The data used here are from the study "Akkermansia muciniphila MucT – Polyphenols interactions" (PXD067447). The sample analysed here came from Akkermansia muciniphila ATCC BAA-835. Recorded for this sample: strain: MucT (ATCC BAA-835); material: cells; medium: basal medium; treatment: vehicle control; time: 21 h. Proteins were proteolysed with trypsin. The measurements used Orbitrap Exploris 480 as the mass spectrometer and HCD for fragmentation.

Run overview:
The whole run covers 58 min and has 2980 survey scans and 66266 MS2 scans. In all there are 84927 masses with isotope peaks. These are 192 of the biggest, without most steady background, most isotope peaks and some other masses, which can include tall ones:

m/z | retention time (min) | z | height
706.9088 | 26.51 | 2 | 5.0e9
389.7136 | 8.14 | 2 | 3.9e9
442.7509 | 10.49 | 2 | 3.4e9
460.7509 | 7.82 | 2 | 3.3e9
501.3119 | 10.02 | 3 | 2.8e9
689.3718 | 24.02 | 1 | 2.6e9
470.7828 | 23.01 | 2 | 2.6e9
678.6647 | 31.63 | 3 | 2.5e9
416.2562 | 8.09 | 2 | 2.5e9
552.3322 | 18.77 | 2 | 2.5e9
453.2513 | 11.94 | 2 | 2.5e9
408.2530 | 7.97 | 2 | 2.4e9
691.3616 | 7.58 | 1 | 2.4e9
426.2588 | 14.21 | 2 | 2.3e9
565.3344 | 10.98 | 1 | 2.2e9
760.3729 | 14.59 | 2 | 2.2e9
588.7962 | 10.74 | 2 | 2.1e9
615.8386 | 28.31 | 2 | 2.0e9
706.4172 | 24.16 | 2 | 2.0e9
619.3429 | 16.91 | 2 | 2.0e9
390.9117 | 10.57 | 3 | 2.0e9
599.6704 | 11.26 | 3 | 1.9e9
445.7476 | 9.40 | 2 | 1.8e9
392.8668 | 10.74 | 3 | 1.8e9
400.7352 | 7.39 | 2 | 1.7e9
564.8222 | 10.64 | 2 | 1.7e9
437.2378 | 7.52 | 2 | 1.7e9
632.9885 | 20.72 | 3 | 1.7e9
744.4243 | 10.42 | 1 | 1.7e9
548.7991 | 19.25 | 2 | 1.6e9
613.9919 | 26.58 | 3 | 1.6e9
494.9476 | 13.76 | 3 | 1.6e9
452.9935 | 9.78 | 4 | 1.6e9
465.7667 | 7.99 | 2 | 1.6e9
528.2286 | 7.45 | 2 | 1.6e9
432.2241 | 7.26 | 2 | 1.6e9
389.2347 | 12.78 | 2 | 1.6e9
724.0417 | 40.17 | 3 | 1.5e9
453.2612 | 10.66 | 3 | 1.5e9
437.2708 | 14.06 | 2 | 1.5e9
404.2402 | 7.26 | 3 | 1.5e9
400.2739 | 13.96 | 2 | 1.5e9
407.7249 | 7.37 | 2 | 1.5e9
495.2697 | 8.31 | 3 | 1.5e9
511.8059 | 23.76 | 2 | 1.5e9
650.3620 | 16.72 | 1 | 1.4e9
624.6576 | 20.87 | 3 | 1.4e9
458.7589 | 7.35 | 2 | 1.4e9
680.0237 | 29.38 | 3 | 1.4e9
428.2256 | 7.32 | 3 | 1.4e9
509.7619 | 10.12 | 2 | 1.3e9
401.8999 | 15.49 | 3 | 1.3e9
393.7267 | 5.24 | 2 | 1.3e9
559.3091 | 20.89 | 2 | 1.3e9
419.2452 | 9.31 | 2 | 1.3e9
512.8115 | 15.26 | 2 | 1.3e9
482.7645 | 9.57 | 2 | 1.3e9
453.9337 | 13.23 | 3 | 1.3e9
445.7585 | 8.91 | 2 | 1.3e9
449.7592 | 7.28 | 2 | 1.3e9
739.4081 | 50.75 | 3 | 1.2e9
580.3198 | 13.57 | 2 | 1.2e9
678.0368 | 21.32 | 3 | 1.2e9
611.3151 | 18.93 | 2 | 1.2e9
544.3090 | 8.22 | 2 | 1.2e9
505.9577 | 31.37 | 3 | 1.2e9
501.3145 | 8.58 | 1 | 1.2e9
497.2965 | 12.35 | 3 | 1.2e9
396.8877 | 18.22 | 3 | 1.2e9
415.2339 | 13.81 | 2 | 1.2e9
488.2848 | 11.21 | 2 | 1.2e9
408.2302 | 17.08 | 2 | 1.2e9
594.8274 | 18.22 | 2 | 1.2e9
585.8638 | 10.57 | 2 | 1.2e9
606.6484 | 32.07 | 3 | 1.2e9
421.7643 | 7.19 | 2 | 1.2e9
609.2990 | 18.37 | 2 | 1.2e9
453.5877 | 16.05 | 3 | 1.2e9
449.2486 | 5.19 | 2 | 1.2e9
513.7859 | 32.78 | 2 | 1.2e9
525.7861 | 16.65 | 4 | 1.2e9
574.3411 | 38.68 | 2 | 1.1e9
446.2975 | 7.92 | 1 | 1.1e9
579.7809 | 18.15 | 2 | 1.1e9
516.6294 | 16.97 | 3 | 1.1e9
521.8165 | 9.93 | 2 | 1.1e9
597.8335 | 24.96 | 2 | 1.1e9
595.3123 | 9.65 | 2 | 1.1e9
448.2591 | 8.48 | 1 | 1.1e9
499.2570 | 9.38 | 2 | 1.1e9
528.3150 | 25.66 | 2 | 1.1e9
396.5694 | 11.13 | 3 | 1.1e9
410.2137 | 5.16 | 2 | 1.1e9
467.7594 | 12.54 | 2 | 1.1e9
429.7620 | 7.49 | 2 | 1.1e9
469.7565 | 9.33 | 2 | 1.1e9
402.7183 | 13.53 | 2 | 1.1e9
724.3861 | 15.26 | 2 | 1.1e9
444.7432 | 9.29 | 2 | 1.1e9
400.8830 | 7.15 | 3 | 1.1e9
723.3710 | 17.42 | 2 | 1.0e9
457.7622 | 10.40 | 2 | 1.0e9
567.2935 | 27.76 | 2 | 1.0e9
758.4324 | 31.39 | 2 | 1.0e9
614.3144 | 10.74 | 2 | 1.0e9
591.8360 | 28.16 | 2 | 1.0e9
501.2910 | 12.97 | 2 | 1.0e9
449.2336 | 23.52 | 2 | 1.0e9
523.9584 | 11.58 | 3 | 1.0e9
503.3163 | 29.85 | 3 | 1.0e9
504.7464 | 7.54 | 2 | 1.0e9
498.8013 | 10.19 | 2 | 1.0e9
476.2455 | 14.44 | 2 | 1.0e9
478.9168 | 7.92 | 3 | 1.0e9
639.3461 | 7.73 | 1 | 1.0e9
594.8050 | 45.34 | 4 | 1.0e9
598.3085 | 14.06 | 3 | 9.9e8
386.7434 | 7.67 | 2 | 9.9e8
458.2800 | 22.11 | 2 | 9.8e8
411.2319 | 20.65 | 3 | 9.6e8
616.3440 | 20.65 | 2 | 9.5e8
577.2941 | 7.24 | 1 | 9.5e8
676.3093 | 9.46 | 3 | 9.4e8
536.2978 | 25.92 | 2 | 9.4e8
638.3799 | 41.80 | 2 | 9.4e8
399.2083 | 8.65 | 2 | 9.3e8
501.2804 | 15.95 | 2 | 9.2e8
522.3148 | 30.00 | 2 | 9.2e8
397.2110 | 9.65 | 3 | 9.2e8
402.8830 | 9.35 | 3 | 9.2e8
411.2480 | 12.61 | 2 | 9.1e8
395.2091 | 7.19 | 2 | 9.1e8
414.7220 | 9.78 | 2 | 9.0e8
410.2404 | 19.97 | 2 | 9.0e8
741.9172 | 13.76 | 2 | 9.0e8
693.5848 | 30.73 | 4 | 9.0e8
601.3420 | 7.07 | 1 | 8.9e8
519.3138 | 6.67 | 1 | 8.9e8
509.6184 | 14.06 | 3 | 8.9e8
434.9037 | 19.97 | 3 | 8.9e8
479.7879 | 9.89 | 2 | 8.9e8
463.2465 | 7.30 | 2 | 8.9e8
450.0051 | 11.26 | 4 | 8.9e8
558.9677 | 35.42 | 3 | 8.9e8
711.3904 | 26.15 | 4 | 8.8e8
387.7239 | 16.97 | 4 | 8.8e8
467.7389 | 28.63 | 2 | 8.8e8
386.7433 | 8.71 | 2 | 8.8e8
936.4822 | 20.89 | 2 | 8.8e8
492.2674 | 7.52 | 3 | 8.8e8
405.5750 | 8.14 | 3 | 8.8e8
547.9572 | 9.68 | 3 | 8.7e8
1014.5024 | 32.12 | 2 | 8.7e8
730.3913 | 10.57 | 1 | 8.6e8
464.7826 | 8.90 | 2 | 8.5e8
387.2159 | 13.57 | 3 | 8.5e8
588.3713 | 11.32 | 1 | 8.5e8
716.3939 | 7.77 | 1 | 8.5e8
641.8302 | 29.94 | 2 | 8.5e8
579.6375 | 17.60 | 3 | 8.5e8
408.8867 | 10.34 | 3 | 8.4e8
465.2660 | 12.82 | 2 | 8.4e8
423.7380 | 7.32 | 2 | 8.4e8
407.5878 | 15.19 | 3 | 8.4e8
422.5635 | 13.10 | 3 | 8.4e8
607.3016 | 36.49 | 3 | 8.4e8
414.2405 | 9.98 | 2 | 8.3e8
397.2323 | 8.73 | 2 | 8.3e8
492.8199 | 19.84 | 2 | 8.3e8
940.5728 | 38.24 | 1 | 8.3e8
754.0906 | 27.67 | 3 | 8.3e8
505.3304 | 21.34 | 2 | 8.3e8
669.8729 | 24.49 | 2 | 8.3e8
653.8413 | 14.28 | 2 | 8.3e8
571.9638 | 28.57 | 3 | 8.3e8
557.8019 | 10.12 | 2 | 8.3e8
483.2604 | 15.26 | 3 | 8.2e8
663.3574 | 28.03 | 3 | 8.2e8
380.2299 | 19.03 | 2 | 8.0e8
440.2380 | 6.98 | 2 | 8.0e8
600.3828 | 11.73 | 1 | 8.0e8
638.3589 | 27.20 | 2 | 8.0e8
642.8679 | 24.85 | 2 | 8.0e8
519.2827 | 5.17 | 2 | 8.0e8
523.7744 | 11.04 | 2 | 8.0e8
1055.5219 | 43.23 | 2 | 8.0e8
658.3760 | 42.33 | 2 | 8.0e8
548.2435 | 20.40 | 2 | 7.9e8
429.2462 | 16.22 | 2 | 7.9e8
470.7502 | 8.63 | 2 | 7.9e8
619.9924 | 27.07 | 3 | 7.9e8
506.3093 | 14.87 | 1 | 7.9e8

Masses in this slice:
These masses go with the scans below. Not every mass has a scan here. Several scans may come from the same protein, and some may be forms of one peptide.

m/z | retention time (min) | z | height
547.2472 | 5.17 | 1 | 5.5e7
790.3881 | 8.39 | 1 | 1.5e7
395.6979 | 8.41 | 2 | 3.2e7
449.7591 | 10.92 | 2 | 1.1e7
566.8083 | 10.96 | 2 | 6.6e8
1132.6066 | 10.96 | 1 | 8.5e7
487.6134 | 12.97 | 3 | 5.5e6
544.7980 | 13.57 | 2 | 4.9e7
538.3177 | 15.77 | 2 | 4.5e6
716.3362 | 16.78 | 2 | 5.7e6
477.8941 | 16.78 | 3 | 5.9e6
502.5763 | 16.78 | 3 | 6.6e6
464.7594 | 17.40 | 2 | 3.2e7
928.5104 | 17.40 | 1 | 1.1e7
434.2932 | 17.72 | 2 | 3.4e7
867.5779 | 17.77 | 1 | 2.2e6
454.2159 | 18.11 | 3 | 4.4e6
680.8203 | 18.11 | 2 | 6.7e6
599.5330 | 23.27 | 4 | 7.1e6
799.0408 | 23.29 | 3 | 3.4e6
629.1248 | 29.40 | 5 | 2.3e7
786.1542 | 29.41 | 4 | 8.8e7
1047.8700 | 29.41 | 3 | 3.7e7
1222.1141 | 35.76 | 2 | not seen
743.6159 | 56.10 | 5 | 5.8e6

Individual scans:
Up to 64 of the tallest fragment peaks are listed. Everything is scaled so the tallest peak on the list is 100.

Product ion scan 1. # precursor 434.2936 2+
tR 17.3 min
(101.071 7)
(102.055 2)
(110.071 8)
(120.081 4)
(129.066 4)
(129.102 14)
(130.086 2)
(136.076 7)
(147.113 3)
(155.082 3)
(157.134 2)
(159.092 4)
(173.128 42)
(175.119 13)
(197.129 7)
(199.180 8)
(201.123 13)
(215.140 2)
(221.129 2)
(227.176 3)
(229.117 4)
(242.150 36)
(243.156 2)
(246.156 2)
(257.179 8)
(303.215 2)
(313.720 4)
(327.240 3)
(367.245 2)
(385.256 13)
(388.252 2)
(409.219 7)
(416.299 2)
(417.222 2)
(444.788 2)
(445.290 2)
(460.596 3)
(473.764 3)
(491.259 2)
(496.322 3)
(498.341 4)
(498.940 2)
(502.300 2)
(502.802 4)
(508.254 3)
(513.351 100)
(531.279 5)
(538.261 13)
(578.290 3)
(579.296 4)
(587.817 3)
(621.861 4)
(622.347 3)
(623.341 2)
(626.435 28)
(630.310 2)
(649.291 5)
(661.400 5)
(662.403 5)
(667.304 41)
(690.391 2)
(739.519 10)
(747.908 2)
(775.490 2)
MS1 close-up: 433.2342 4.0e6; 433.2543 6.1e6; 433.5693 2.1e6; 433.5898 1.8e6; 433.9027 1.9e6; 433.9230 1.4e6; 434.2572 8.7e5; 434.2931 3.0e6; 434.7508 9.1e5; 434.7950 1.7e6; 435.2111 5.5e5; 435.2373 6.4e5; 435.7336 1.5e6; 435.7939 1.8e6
Matches:
#1 GALLPLRK | firm
Fragment ions: y4 (513.351); b3 (242.150); y5 (626.435); y1-H2O (129.102); y6 (739.519); internal-LL-CO (199.180); y4(2+) (257.179); a2 (101.071); y5(2+) (313.720); b2 (129.066); y1 (147.113); y4-NH3 (496.322); internal-LL (227.176); internal-PLR (367.245); y3 (416.299); y1-NH3 (130.086); y2 (303.215)

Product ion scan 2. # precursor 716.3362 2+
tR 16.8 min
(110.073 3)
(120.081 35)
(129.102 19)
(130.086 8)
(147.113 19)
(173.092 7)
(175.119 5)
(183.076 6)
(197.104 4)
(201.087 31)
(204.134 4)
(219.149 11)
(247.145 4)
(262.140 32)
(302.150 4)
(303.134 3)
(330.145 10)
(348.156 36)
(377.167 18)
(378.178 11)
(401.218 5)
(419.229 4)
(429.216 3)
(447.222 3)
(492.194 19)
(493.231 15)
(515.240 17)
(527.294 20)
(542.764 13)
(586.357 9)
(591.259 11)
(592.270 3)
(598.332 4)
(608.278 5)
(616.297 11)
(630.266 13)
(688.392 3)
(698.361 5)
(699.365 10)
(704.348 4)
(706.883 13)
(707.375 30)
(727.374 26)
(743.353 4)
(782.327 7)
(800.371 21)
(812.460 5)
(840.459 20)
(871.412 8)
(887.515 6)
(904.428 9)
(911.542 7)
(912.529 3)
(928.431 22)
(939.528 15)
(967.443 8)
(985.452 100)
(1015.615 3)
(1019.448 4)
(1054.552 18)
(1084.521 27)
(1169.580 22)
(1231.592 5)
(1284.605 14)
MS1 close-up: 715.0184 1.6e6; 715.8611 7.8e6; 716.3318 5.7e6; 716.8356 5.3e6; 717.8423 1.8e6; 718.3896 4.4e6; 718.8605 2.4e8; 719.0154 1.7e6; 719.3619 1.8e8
Matches:
#1 EAFVGGAGIDHC[Propionamide]GK | good
Fragment ions: y10 (985.452); b3 (348.156); F immonium (120.081); b2 (201.087); y11 (1084.521); y9 (928.431); y7 (800.371); y1 (147.113); y1-H2O (129.102); y4 (515.240); y10(2+) (493.231); y13-H2O (1284.605); y11(2+) (542.764); y5 (630.266); internal-FV-CO (219.149); y12(2+) (616.297); y3 (378.178); b3-H2O (330.145); y8 (871.412); y1-NH3 (130.086); y10-H2O (967.443); a2 (173.092); b2-H2O (183.076); y12 (1231.592); y2 (204.134); a4 (419.229); internal-FV (247.145); y6 (743.353); b4 (447.222); b4-H2O (429.216); H immonium (110.073)

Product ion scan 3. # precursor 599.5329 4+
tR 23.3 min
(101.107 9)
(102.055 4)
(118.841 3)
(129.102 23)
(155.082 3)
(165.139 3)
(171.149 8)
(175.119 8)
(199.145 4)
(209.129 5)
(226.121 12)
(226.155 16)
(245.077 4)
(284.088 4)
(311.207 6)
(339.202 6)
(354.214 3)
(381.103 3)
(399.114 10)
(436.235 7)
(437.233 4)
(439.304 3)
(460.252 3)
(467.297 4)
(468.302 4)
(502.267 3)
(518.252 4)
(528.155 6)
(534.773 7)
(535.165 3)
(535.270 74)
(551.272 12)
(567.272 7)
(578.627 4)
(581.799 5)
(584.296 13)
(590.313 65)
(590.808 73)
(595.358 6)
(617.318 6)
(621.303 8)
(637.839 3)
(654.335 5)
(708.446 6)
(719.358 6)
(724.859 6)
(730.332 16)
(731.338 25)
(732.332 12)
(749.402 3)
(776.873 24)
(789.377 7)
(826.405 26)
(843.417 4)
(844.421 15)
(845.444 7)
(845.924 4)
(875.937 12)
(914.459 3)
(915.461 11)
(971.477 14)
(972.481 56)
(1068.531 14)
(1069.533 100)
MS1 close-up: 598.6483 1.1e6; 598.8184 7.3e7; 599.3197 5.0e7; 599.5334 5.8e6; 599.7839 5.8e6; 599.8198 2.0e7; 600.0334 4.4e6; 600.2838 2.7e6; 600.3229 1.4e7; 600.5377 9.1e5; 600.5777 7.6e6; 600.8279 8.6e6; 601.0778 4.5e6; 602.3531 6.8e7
Matches:
#1 EGDDEVVVDTMRYHKSEMVR | good
Fragment ions: y13(2+) (826.405); y12(2+) (776.873); y14(3+) (584.296); y14(2+) (875.937); y13(3+) (551.272); b4-H2O (399.114); K immonium (101.107); y1 (175.119); y5 (621.303); y15(3+) (617.318); b5-H2O (528.155); y11(2+) (719.358); b3-H2O (284.088); a1 (102.055); y12(3+) (518.252); y6 (749.402)
Likely co-fragmented peptide: KPGAIYMGGFR (2+), giving b2 (226.155); b4 (354.214); b5 (467.297); y5 (567.272); y6 (730.332); y7 (843.417); y8 (914.459); y9 (971.477); y10 (1068.531)

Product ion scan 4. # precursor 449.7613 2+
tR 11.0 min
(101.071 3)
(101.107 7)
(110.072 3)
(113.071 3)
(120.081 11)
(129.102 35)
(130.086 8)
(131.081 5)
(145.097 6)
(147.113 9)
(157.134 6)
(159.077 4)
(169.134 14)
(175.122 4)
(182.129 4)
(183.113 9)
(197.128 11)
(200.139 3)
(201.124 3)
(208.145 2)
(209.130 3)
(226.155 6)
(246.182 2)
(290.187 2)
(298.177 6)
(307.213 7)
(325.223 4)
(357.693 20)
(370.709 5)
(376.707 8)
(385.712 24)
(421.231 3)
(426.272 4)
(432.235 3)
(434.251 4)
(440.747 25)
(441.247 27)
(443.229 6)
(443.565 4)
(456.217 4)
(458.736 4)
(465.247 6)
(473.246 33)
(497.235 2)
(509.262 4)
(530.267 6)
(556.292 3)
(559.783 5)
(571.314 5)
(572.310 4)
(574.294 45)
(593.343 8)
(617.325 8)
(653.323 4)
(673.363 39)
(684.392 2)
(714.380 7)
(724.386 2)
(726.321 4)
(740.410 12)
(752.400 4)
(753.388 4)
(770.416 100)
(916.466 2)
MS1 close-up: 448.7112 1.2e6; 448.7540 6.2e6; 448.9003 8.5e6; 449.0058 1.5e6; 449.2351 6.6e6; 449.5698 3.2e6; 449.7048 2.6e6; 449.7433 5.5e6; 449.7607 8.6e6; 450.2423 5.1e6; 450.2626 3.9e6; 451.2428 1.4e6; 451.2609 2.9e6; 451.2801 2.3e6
Matches:
#1 KPVTPSNR | firm
Fragment ions: y7 (770.416); y5 (574.294); y6 (673.363); y4 (473.246); prec-NH3(2+) (441.247); y7(2+) (385.712); internal-PV-CO (169.134); internal-PV (197.128); internal-VT-H2O (183.113); y7-H2O(2+) (376.707); b3-H2O (307.213); a1 (101.107); b2 (226.155); internal-PVT (298.177); y7-NH3 (753.388); y1 (175.122); b4 (426.272); y7-H2O (752.400); b3 (325.223); y4-NH3 (456.217); b2-NH3 (209.130); internal-VT (201.124); b2-H2O (208.145)

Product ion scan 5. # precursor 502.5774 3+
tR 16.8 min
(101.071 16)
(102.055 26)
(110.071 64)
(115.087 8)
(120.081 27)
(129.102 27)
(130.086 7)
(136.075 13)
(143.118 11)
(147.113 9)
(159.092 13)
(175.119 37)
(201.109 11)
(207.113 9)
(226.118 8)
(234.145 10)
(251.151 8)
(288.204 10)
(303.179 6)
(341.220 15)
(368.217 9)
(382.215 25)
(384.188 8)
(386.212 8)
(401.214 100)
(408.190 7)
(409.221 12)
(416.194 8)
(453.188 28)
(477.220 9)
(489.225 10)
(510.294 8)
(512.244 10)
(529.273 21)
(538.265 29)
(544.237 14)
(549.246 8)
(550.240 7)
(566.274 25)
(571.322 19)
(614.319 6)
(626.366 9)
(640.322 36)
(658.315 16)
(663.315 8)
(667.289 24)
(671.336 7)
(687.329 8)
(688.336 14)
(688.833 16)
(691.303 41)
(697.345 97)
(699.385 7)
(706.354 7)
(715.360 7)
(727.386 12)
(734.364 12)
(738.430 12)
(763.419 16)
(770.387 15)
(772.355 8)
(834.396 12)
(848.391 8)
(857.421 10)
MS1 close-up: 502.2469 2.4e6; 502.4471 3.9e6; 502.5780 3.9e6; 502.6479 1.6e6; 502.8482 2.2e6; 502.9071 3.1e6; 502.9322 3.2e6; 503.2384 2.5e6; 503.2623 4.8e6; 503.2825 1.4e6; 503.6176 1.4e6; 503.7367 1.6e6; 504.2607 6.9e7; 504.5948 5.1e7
Matches:
#1 WEHLPANEQPER | firm
Fragment ions: y3 (401.214); H immonium (110.071); y1 (175.119); b3 (453.188); E immonium (102.055); b4 (566.274); y4 (529.273); Q immonium (101.071); y5 (658.315); W immonium (159.092); b6 (734.364); y3(2+) (201.109); b8(2+) (489.225); y4-NH3 (512.244); y3-NH3 (384.188); b5 (663.315); y6 (772.355); b7-NH3(2+) (416.194); b7 (848.391)

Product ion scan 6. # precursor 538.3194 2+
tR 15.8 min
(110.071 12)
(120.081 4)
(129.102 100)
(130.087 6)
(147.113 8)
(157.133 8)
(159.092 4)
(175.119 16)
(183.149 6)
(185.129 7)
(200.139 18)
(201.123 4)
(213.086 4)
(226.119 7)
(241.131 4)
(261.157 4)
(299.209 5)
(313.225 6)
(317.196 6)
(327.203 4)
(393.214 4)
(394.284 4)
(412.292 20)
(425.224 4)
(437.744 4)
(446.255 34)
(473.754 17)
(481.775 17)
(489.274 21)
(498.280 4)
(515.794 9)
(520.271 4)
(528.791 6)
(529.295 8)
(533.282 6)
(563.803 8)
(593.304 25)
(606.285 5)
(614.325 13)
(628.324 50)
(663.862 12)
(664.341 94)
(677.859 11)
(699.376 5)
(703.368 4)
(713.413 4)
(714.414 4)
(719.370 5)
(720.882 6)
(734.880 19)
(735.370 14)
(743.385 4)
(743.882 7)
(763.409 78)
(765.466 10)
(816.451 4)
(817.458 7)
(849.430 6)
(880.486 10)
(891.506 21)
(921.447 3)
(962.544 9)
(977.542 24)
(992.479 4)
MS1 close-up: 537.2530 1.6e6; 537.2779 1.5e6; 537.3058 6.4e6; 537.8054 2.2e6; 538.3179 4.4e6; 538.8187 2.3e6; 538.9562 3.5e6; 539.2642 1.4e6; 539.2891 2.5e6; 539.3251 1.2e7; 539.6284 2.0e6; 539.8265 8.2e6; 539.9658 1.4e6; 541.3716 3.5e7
Matches:
#1 IAKVAFEAAR | firm
Fragment ions: y6 (664.341); y7 (763.409); y8(2+) (446.255); y5 (593.304); y8 (891.506); b4 (412.292); internal-AK (200.139); y9(2+) (481.775); y1 (175.119); y9 (962.544); a2 (157.133); b2 (185.129); b3 (313.225); y3 (317.196); internal-AKV (299.209); b4-H2O (394.284); F immonium (120.081); y8-NH3(2+) (437.744)

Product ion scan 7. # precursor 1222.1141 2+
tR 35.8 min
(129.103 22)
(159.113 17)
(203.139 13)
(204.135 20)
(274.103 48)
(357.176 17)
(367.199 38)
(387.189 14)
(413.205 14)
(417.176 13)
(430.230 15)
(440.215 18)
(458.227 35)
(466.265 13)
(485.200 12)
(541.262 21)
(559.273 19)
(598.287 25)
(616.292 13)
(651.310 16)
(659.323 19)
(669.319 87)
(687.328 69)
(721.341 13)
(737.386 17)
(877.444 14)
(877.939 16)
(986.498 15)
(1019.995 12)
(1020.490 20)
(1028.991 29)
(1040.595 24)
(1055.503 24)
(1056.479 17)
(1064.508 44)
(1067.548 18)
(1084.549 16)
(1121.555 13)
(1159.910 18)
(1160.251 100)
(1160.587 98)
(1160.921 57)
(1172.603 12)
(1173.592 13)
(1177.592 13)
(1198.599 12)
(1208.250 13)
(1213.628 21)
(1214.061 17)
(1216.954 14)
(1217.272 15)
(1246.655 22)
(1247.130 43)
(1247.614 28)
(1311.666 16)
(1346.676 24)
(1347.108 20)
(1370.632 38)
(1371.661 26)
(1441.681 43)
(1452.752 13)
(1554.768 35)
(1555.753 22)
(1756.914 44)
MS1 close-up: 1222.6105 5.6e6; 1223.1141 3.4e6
Matches:
#1 TGDLATGAPGEIRVNTAEMGDAIIA | firm
Fragment ions: b8-H2O (669.319); b8 (687.328); b3 (274.103); b22(2+) (1064.508); y17 (1756.914); b5 (458.227); b21(2+) (1028.991); b7-H2O (598.287); b22-H2O(2+) (1055.503); b6-H2O (541.262); b21-NH3(2+) (1020.490); b6 (559.273); b5-H2O (440.215); internal-GDLA (357.176); y14(2+) (737.386); b18(2+) M+1 (877.939); a5 (430.230); b4 (387.189); b18(2+) (877.444); b15 (1452.752); b7 (616.292); b24(2+) (1177.592); y2 (203.139); b21-H2O(2+) (1019.995)

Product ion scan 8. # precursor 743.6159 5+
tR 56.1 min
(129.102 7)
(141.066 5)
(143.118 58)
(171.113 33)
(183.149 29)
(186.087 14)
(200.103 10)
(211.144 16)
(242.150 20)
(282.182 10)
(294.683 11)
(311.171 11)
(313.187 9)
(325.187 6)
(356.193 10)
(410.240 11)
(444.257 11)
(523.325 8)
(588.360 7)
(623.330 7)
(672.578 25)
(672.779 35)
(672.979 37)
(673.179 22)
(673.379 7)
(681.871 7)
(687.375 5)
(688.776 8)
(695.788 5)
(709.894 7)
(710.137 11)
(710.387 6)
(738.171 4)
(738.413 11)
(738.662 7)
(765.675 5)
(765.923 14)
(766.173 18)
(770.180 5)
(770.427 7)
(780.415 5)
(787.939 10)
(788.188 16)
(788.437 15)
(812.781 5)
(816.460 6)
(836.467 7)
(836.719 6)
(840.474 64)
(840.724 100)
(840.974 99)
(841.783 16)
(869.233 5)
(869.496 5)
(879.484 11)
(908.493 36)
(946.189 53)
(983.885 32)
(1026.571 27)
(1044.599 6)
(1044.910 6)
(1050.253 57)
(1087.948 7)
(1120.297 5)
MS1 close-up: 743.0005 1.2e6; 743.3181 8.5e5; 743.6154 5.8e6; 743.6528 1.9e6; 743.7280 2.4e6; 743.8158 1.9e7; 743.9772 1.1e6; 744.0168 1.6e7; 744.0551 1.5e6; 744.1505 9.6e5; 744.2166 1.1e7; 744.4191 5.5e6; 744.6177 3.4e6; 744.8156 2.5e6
Matches:
#1 GIANPIAQILSLSMLLRYSLGEKTAADAIDSAVRR | firm
Fragment ions: a2 (143.118); y29(3+) (1050.253); y26(3+) (946.189); y25(3+) (908.493); b2 (171.113); y27(3+) (983.885); y28(3+) (1026.571); b3 (242.150); y23(3+) (841.783); y8(2+) (444.257); y5(2+) (294.683); y24(3+) (879.484); internal-PIAQ (410.240); internal-PIA (282.182); b4 (356.193); internal-IAQ (313.187); internal-PIAQI (523.325); y5 (588.360); y30(3+) (1087.948); y12(2+) (623.330); internal-NPI (325.187); y7 (816.460); y13(2+) (687.375); y22(3+) (812.781); y15(2+) (780.415); y8-H2O (869.496); y31(3+) (1120.297)

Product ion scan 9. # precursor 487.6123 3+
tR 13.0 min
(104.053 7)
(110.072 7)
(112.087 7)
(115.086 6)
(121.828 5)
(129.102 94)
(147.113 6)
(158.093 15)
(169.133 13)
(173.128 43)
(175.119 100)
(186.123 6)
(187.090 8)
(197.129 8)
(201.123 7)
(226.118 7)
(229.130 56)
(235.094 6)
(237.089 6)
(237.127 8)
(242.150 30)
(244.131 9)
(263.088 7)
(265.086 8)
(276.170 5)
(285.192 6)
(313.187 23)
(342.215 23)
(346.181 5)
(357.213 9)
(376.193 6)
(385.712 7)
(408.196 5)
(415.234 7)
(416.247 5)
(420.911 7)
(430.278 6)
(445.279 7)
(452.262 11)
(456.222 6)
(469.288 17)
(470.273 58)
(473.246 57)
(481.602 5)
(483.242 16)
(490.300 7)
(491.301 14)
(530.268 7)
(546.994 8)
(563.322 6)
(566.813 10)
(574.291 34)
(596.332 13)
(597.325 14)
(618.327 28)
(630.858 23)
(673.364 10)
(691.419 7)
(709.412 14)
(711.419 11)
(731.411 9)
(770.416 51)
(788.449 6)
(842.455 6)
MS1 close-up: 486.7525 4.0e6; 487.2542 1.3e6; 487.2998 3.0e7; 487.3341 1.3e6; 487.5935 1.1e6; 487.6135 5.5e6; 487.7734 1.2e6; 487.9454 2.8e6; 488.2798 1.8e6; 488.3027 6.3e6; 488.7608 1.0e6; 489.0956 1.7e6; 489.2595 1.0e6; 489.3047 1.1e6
Against scan 4, this peptide measures about 562.31 Da heavier. The peaks in common include that scan's y1, y4, y5, y6, y7 and y7(2+).
Matches:
#1 SLKSFKPVTPSNR | firm
Fragment ions: y1 (175.119); y4 (473.246); y7 (770.416); a2 (173.128); y5 (574.291); y11(2+) (630.858); y1-NH3 (158.093); internal-KSFK (491.301); y6 (673.364); y10(2+) (566.813); y4(2+) (237.127); R-NH3 immonium (112.087); b2 (201.123); b6 (691.419); y7(2+) (385.712); y4-NH3 (456.222); y3 (376.193); b5 (563.322); b4 (416.247)

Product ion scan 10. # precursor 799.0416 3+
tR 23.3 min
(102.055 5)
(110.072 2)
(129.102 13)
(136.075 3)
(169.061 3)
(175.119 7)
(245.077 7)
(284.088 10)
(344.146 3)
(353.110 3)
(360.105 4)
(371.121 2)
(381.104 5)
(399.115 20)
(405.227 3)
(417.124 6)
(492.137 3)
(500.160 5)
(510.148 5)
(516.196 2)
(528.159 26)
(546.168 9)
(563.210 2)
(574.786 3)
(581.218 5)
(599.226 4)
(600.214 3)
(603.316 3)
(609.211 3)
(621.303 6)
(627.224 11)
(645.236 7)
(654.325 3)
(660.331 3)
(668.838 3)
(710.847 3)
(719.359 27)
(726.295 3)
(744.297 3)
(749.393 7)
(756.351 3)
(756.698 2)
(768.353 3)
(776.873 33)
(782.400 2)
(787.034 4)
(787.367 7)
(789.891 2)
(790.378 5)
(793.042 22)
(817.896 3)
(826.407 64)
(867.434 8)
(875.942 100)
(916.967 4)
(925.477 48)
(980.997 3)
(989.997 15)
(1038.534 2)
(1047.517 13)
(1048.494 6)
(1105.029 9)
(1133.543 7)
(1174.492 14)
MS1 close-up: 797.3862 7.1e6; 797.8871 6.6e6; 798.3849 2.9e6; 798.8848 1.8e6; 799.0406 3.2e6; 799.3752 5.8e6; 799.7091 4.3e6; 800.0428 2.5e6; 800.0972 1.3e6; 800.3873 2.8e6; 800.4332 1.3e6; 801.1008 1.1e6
Same neutral mass as scan 3, in a different charge state and at about the same time. The peaks in common include that scan's y1, y5, y6, y11(2+), y12(2+), y13(2+) and y14(2+).
Matches:
#1 EGDDEVVVDTMRYHKSEMVR | firm
Fragment ions: y14(2+) (875.942); y13(2+) (826.407); y15(2+) (925.477); y12(2+) (776.873); y11(2+) (719.359); b5-H2O (528.159); prec-H2O(3+) (793.042); b4-H2O (399.115); y16(2+) (989.997); y17(2+) (1047.517); b6-H2O (627.224); b3-H2O (284.088); b5 (546.168); y18(2+) (1105.029); y14-NH3(2+) (867.434); y1 (175.119); b6 (645.236); internal-DE (245.077); y6 (749.393); y19(2+) (1133.543); b4 (417.124); y5 (621.303); a1 (102.055); y15-NH3(2+) (916.967); internal-DDE (360.105); b2-H2O (169.061); y10-NH3(2+) (660.331); y9(2+) (603.316); y13-NH3(2+) (817.896); b7-H2O (726.295); y16-H2O(2+) (980.997); Y immonium (136.075); y3 (405.227); y12-NH3(2+) (768.353); b7 (744.297); y10(2+) (668.838); y11-NH3(2+) (710.847); internal-DEV (344.146); H immonium (110.072)

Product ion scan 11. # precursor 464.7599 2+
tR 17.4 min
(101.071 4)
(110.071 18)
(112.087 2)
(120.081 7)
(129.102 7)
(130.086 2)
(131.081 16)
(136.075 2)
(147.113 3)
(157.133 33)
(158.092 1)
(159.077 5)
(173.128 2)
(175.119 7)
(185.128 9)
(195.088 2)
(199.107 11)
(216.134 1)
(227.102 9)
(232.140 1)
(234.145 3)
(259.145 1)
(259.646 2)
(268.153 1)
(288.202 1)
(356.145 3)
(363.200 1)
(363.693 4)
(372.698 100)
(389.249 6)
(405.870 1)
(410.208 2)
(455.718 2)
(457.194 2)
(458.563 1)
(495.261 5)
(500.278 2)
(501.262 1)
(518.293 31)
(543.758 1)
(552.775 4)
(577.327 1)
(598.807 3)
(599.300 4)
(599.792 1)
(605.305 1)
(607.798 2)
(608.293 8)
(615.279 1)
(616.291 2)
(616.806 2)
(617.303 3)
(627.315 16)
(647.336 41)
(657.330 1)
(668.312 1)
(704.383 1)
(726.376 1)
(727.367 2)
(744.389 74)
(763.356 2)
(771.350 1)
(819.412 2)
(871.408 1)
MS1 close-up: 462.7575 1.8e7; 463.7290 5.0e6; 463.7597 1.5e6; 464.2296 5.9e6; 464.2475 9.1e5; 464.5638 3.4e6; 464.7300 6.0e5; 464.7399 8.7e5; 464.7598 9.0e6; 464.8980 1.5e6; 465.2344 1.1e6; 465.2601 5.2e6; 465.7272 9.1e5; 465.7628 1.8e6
Matches:
#1 ALPEETIR | firm
Fragment ions: y6(2+) (372.698); y6 (744.389); y5 (647.336); a2 (157.133); y4 (518.293); internal-PE-CO (199.107); internal-PE (227.102); b2 (185.128); y1 (175.119); y3 (389.249); y6-H2O(2+) (363.693); internal-PEE (356.145); y6-NH3 (727.367); y4-H2O (500.278); internal-PEET (457.194); R-NH3 immonium (112.087); y1-NH3 (158.092); y4-NH3 (501.262); y2 (288.202); y6-H2O (726.376)

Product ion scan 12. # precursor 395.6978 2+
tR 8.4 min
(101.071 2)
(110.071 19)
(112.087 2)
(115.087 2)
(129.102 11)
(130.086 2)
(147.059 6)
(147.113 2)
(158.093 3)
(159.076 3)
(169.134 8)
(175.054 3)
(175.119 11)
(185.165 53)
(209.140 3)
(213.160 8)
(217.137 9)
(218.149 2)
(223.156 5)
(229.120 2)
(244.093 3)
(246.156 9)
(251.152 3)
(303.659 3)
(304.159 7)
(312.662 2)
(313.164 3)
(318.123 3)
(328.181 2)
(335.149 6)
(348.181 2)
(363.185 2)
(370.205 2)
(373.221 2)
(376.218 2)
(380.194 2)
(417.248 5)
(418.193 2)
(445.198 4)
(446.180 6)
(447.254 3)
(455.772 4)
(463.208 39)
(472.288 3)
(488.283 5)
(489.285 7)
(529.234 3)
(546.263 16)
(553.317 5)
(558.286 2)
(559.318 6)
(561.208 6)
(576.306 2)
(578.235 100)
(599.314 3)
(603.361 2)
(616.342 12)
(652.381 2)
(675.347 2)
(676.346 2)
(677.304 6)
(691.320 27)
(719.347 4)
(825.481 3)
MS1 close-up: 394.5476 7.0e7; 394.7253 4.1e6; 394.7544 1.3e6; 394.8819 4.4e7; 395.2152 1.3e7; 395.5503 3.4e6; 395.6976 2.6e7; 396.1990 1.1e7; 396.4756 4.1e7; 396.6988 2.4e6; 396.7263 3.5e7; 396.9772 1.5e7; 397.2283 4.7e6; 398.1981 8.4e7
Matches:
#1 VIDQGCR | firm
Fragment ions: y5 (578.235); a2 (185.165); y4 (463.208); y6 (691.320); y1 (175.119); b2 (213.160); y3 (335.149); y4-NH3 (446.180); y5-NH3 (561.208); y4-H2O (445.198); y3-NH3 (318.123); internal-DQ (244.093); y1-NH3 (158.093); Q immonium (101.071); R-NH3 immonium (112.087); internal-ID (229.120)

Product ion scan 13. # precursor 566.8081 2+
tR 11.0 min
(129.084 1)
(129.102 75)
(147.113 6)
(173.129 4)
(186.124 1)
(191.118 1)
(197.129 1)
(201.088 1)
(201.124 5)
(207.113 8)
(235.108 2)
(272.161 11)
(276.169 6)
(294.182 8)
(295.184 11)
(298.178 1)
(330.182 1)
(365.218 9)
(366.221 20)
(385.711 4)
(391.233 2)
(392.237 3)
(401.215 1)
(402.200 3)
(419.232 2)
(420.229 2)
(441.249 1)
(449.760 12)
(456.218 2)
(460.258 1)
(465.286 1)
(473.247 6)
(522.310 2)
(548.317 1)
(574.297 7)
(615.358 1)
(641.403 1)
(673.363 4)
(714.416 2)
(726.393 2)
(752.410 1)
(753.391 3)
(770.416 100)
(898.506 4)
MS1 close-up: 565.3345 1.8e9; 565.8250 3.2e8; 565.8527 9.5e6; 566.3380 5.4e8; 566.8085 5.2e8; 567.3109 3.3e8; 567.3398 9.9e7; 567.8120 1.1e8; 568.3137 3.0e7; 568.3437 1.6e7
Against scan 4, the neutral mass is about 234.09 Da heavier. Shared peaks include that scan's y4, y5, y6, y7 and y7(2+). Moved by the same mass: scan 4's b2 to 460.258 (b4 here).
Matches:
#1 SFKPVTPSNR | firm
Fragment ions: y7 (770.416); y8(2+) (449.760); a2 (207.113); y5 (574.297); y4 (473.247); internal-FK (276.169); internal-VT (201.124); y6 (673.363); y7(2+) (385.711); y8 (898.506); internal-VT-CO (173.129); y7-NH3 (753.391); b2 (235.108); y4-NH3 (456.218); y7-H2O (752.410); y8-NH3(2+) (441.249); internal-PV (197.129); b4 (460.258); internal-PVT (298.178)

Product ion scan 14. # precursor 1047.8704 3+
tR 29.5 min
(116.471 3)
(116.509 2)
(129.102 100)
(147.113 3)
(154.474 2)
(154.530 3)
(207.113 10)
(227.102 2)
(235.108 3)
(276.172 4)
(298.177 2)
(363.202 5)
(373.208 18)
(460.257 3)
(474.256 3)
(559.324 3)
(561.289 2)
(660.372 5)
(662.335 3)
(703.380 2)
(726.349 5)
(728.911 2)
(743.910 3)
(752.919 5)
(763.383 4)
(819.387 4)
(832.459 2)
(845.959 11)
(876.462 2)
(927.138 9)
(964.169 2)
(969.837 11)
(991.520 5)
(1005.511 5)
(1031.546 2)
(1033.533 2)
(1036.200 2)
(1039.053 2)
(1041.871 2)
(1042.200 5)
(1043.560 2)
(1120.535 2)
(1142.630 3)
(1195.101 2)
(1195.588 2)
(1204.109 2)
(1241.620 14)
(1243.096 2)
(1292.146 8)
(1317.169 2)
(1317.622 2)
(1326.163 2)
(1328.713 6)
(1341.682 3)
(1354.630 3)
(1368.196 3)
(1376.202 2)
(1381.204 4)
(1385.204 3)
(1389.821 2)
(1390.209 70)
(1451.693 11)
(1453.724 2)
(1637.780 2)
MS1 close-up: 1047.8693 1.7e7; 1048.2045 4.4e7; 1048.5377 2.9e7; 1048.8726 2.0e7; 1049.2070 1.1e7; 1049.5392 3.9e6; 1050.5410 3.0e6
Against scan 13, the neutral mass is about 2008.99 Da heavier. The peaks in common include that scan's b2 and b4. Shifted by that mass, divided by the ion's charge: scan 13's y7(2+) to 1390.209 (y24(2+) here).
Matches:
#1 SFKPVTPSNRYKVWPSFDEITTSTPEK | firm
Fragment ions: y1-H2O (129.102); y24(2+) (1390.209); y3 (373.208); y21(2+) (1241.620); b14(2+) (845.959); y13 (1451.693); y25(3+) (969.837); a2 (207.113); y24(3+) (927.138); y22(2+) (1292.146); b13(2+) (752.919); y13(2+) (726.349); prec-NH3(3+) (1042.200); b6 (660.372); y9 (1005.511); b3 (363.202); y7 (763.383); internal-FK (276.172); y24-H2O(2+) (1381.204); y14(2+) (819.387); y4 (474.256); b5 (559.324); b2 (235.108); y23(2+) (1341.682); b24(2+) (1385.204); b13-H2O(2+) (743.910); y1 (147.113); y6 (662.335); b4 (460.257); y12 (1354.630); y14 (1637.780); internal-PVT (298.177); prec-H2O(3+) (1041.871); b12(2+) (703.380); b23-NH3(2+) (1326.163); y5 (561.289); y10 (1120.535); y8 (876.462); b24-H2O(2+) (1376.202); internal-PE (227.102)

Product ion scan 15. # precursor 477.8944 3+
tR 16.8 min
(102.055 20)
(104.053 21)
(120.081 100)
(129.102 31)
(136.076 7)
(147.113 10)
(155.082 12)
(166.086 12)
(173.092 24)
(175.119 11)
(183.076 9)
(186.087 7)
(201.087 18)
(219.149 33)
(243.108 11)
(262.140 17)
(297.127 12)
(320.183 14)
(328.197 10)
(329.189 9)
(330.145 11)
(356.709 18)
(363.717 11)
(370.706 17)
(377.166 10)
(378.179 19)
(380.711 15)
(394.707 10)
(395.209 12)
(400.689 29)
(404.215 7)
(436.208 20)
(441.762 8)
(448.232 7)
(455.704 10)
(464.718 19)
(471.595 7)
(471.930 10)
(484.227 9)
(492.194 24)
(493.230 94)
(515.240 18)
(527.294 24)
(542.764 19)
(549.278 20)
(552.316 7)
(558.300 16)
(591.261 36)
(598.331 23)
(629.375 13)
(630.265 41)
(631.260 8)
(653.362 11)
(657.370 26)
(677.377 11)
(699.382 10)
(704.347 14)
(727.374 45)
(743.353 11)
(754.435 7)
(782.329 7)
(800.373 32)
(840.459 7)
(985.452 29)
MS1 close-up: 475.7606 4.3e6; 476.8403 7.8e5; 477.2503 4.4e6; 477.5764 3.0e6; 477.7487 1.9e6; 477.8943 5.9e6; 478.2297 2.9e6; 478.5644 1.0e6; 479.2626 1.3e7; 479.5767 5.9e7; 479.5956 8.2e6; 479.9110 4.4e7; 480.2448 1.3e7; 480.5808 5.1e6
The same neutral mass as scan 2, in a different charge state and at about the same time. Shared peaks include scan 2's y3, y4, y5, y6, y7, y10, y10(2+) and y11(2+).
Matches:
#1 EAFVGGAGIDHC[Propionamide]GK | fair
Fragment ions: F immonium (120.081); y10(2+) (493.230); y5 (630.265); y7 (800.373); y1-H2O (129.102); y7(2+) (400.689); y10 (985.452); a2 (173.092); y8(2+) (436.208); a1 (102.055); y9(2+) (464.718); y11(2+) (542.764); y3 (378.179); b2 (201.087); y4 (515.240); y6 (743.353); b3-H2O (330.145); internal-GGAG (243.108); y1 (147.113); b2-H2O (183.076); y10-H2O(2+) (484.227); internal-GGA (186.087)

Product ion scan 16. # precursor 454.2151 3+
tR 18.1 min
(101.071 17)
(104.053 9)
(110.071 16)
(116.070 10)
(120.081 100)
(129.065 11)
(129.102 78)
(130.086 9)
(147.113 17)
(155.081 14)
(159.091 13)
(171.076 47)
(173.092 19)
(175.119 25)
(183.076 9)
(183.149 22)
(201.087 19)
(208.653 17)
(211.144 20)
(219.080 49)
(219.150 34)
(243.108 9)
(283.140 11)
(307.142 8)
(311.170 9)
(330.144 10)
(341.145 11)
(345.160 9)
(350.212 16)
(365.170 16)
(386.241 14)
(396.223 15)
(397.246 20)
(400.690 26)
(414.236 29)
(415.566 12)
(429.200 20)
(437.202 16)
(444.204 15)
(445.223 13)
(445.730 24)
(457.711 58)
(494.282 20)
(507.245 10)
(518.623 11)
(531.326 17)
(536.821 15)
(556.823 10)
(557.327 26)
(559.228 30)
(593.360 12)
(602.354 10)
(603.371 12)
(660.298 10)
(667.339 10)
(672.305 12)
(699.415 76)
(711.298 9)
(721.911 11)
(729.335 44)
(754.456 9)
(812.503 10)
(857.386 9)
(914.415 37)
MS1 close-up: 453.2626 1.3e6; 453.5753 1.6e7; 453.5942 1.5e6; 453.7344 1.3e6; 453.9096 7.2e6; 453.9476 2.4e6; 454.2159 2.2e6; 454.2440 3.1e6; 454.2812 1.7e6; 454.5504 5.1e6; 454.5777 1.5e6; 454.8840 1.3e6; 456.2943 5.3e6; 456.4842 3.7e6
Relative to scan 2, this peptide measures about 71.03 Da lighter. Recurring here: scan 2's b2 and y1. Shifted by that mass: scan 2's y3 to 307.142, y4 to 444.204, y5 to 559.228, y6 to 672.305, y7 to 729.335.
Matches:
#1 EAFVGGAGIDHCGK | firm
Fragment ions: F immonium (120.081); y1-H2O (129.102); y10(2+) (457.711); y7 (729.335); y10 (914.415); y5 (559.228); y8(2+) (400.690); y9(2+) (429.200); a2 (173.092); b2 (201.087); y1 (147.113); H immonium (110.071); y7(2+) (365.170); y4 (444.204); y6 (672.305); b3-H2O (330.144); y11(2+) (507.245); y1-NH3 (130.086); internal-GGAG (243.108); y9 (857.386); b2-H2O (183.076); y3 (307.142)
Likely co-fragmented peptide: DMGDKLPADLKR (3+), giving y1 (175.119); y4 (531.326); b6 (660.298); y6 (699.415); y7 (812.503)

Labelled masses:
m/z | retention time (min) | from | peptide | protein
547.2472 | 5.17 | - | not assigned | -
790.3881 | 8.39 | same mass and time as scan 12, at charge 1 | VIDQGCR | leuB
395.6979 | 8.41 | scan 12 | VIDQGCR | leuB
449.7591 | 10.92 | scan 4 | KPVTPSNR | rplB
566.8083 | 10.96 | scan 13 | SFKPVTPSNR | rplB
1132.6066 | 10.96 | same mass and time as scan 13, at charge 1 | SFKPVTPSNR | rplB
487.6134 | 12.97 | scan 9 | SLKSFKPVTPSNR | rplB
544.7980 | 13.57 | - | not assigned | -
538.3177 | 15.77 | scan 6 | IAKVAFEAAR | leuB
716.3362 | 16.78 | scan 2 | EAFVGGAGIDHC[Propionamide]GK | leuB
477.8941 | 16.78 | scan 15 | EAFVGGAGIDHC[Propionamide]GK (uncertain) | leuB, if the peptide is right
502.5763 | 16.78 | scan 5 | WEHLPANEQPER | leuB
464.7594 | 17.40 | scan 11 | ALPEETIR | leuB
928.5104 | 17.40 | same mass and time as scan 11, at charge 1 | ALPEETIR | leuB
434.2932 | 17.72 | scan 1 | GALLPLRK | leuB
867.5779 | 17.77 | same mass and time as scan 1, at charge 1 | GALLPLRK | leuB
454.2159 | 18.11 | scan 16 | EAFVGGAGIDHCGK | leuB
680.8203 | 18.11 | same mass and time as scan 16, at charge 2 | EAFVGGAGIDHCGK | leuB
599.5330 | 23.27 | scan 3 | EGDDEVVVDTMRYHKSEMVR | leuB
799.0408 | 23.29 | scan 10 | EGDDEVVVDTMRYHKSEMVR | leuB
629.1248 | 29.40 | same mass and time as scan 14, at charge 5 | SFKPVTPSNRYKVWPSFDEITTSTPEK | rplB
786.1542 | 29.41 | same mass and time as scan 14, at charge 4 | SFKPVTPSNRYKVWPSFDEITTSTPEK | rplB
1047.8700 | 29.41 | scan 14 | SFKPVTPSNRYKVWPSFDEITTSTPEK | rplB
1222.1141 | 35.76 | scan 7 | TGDLATGAPGEIRVNTAEMGDAIIA | leuB
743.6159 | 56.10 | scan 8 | GIANPIAQILSLSMLLRYSLGEKTAADAIDSAVRR | leuB

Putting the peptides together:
- Scans 1, 2, 3, 5, 6, 7, 8, 10, 11, 12 and 16: 9 peptides of 3-isopropylmalate dehydrogenase (leuB, B2UQ84). These scans cover residues 43-64, 82-101, 156-185 and 301-367 of its 369 residues. Scan 15 may belong here too.
- Scans 4, 9, 13 and 14: 4 peptides of Large ribosomal subunit protein uL2 (rplB, B2UMT7). These scans cover residues 2-31 of its 278 residues.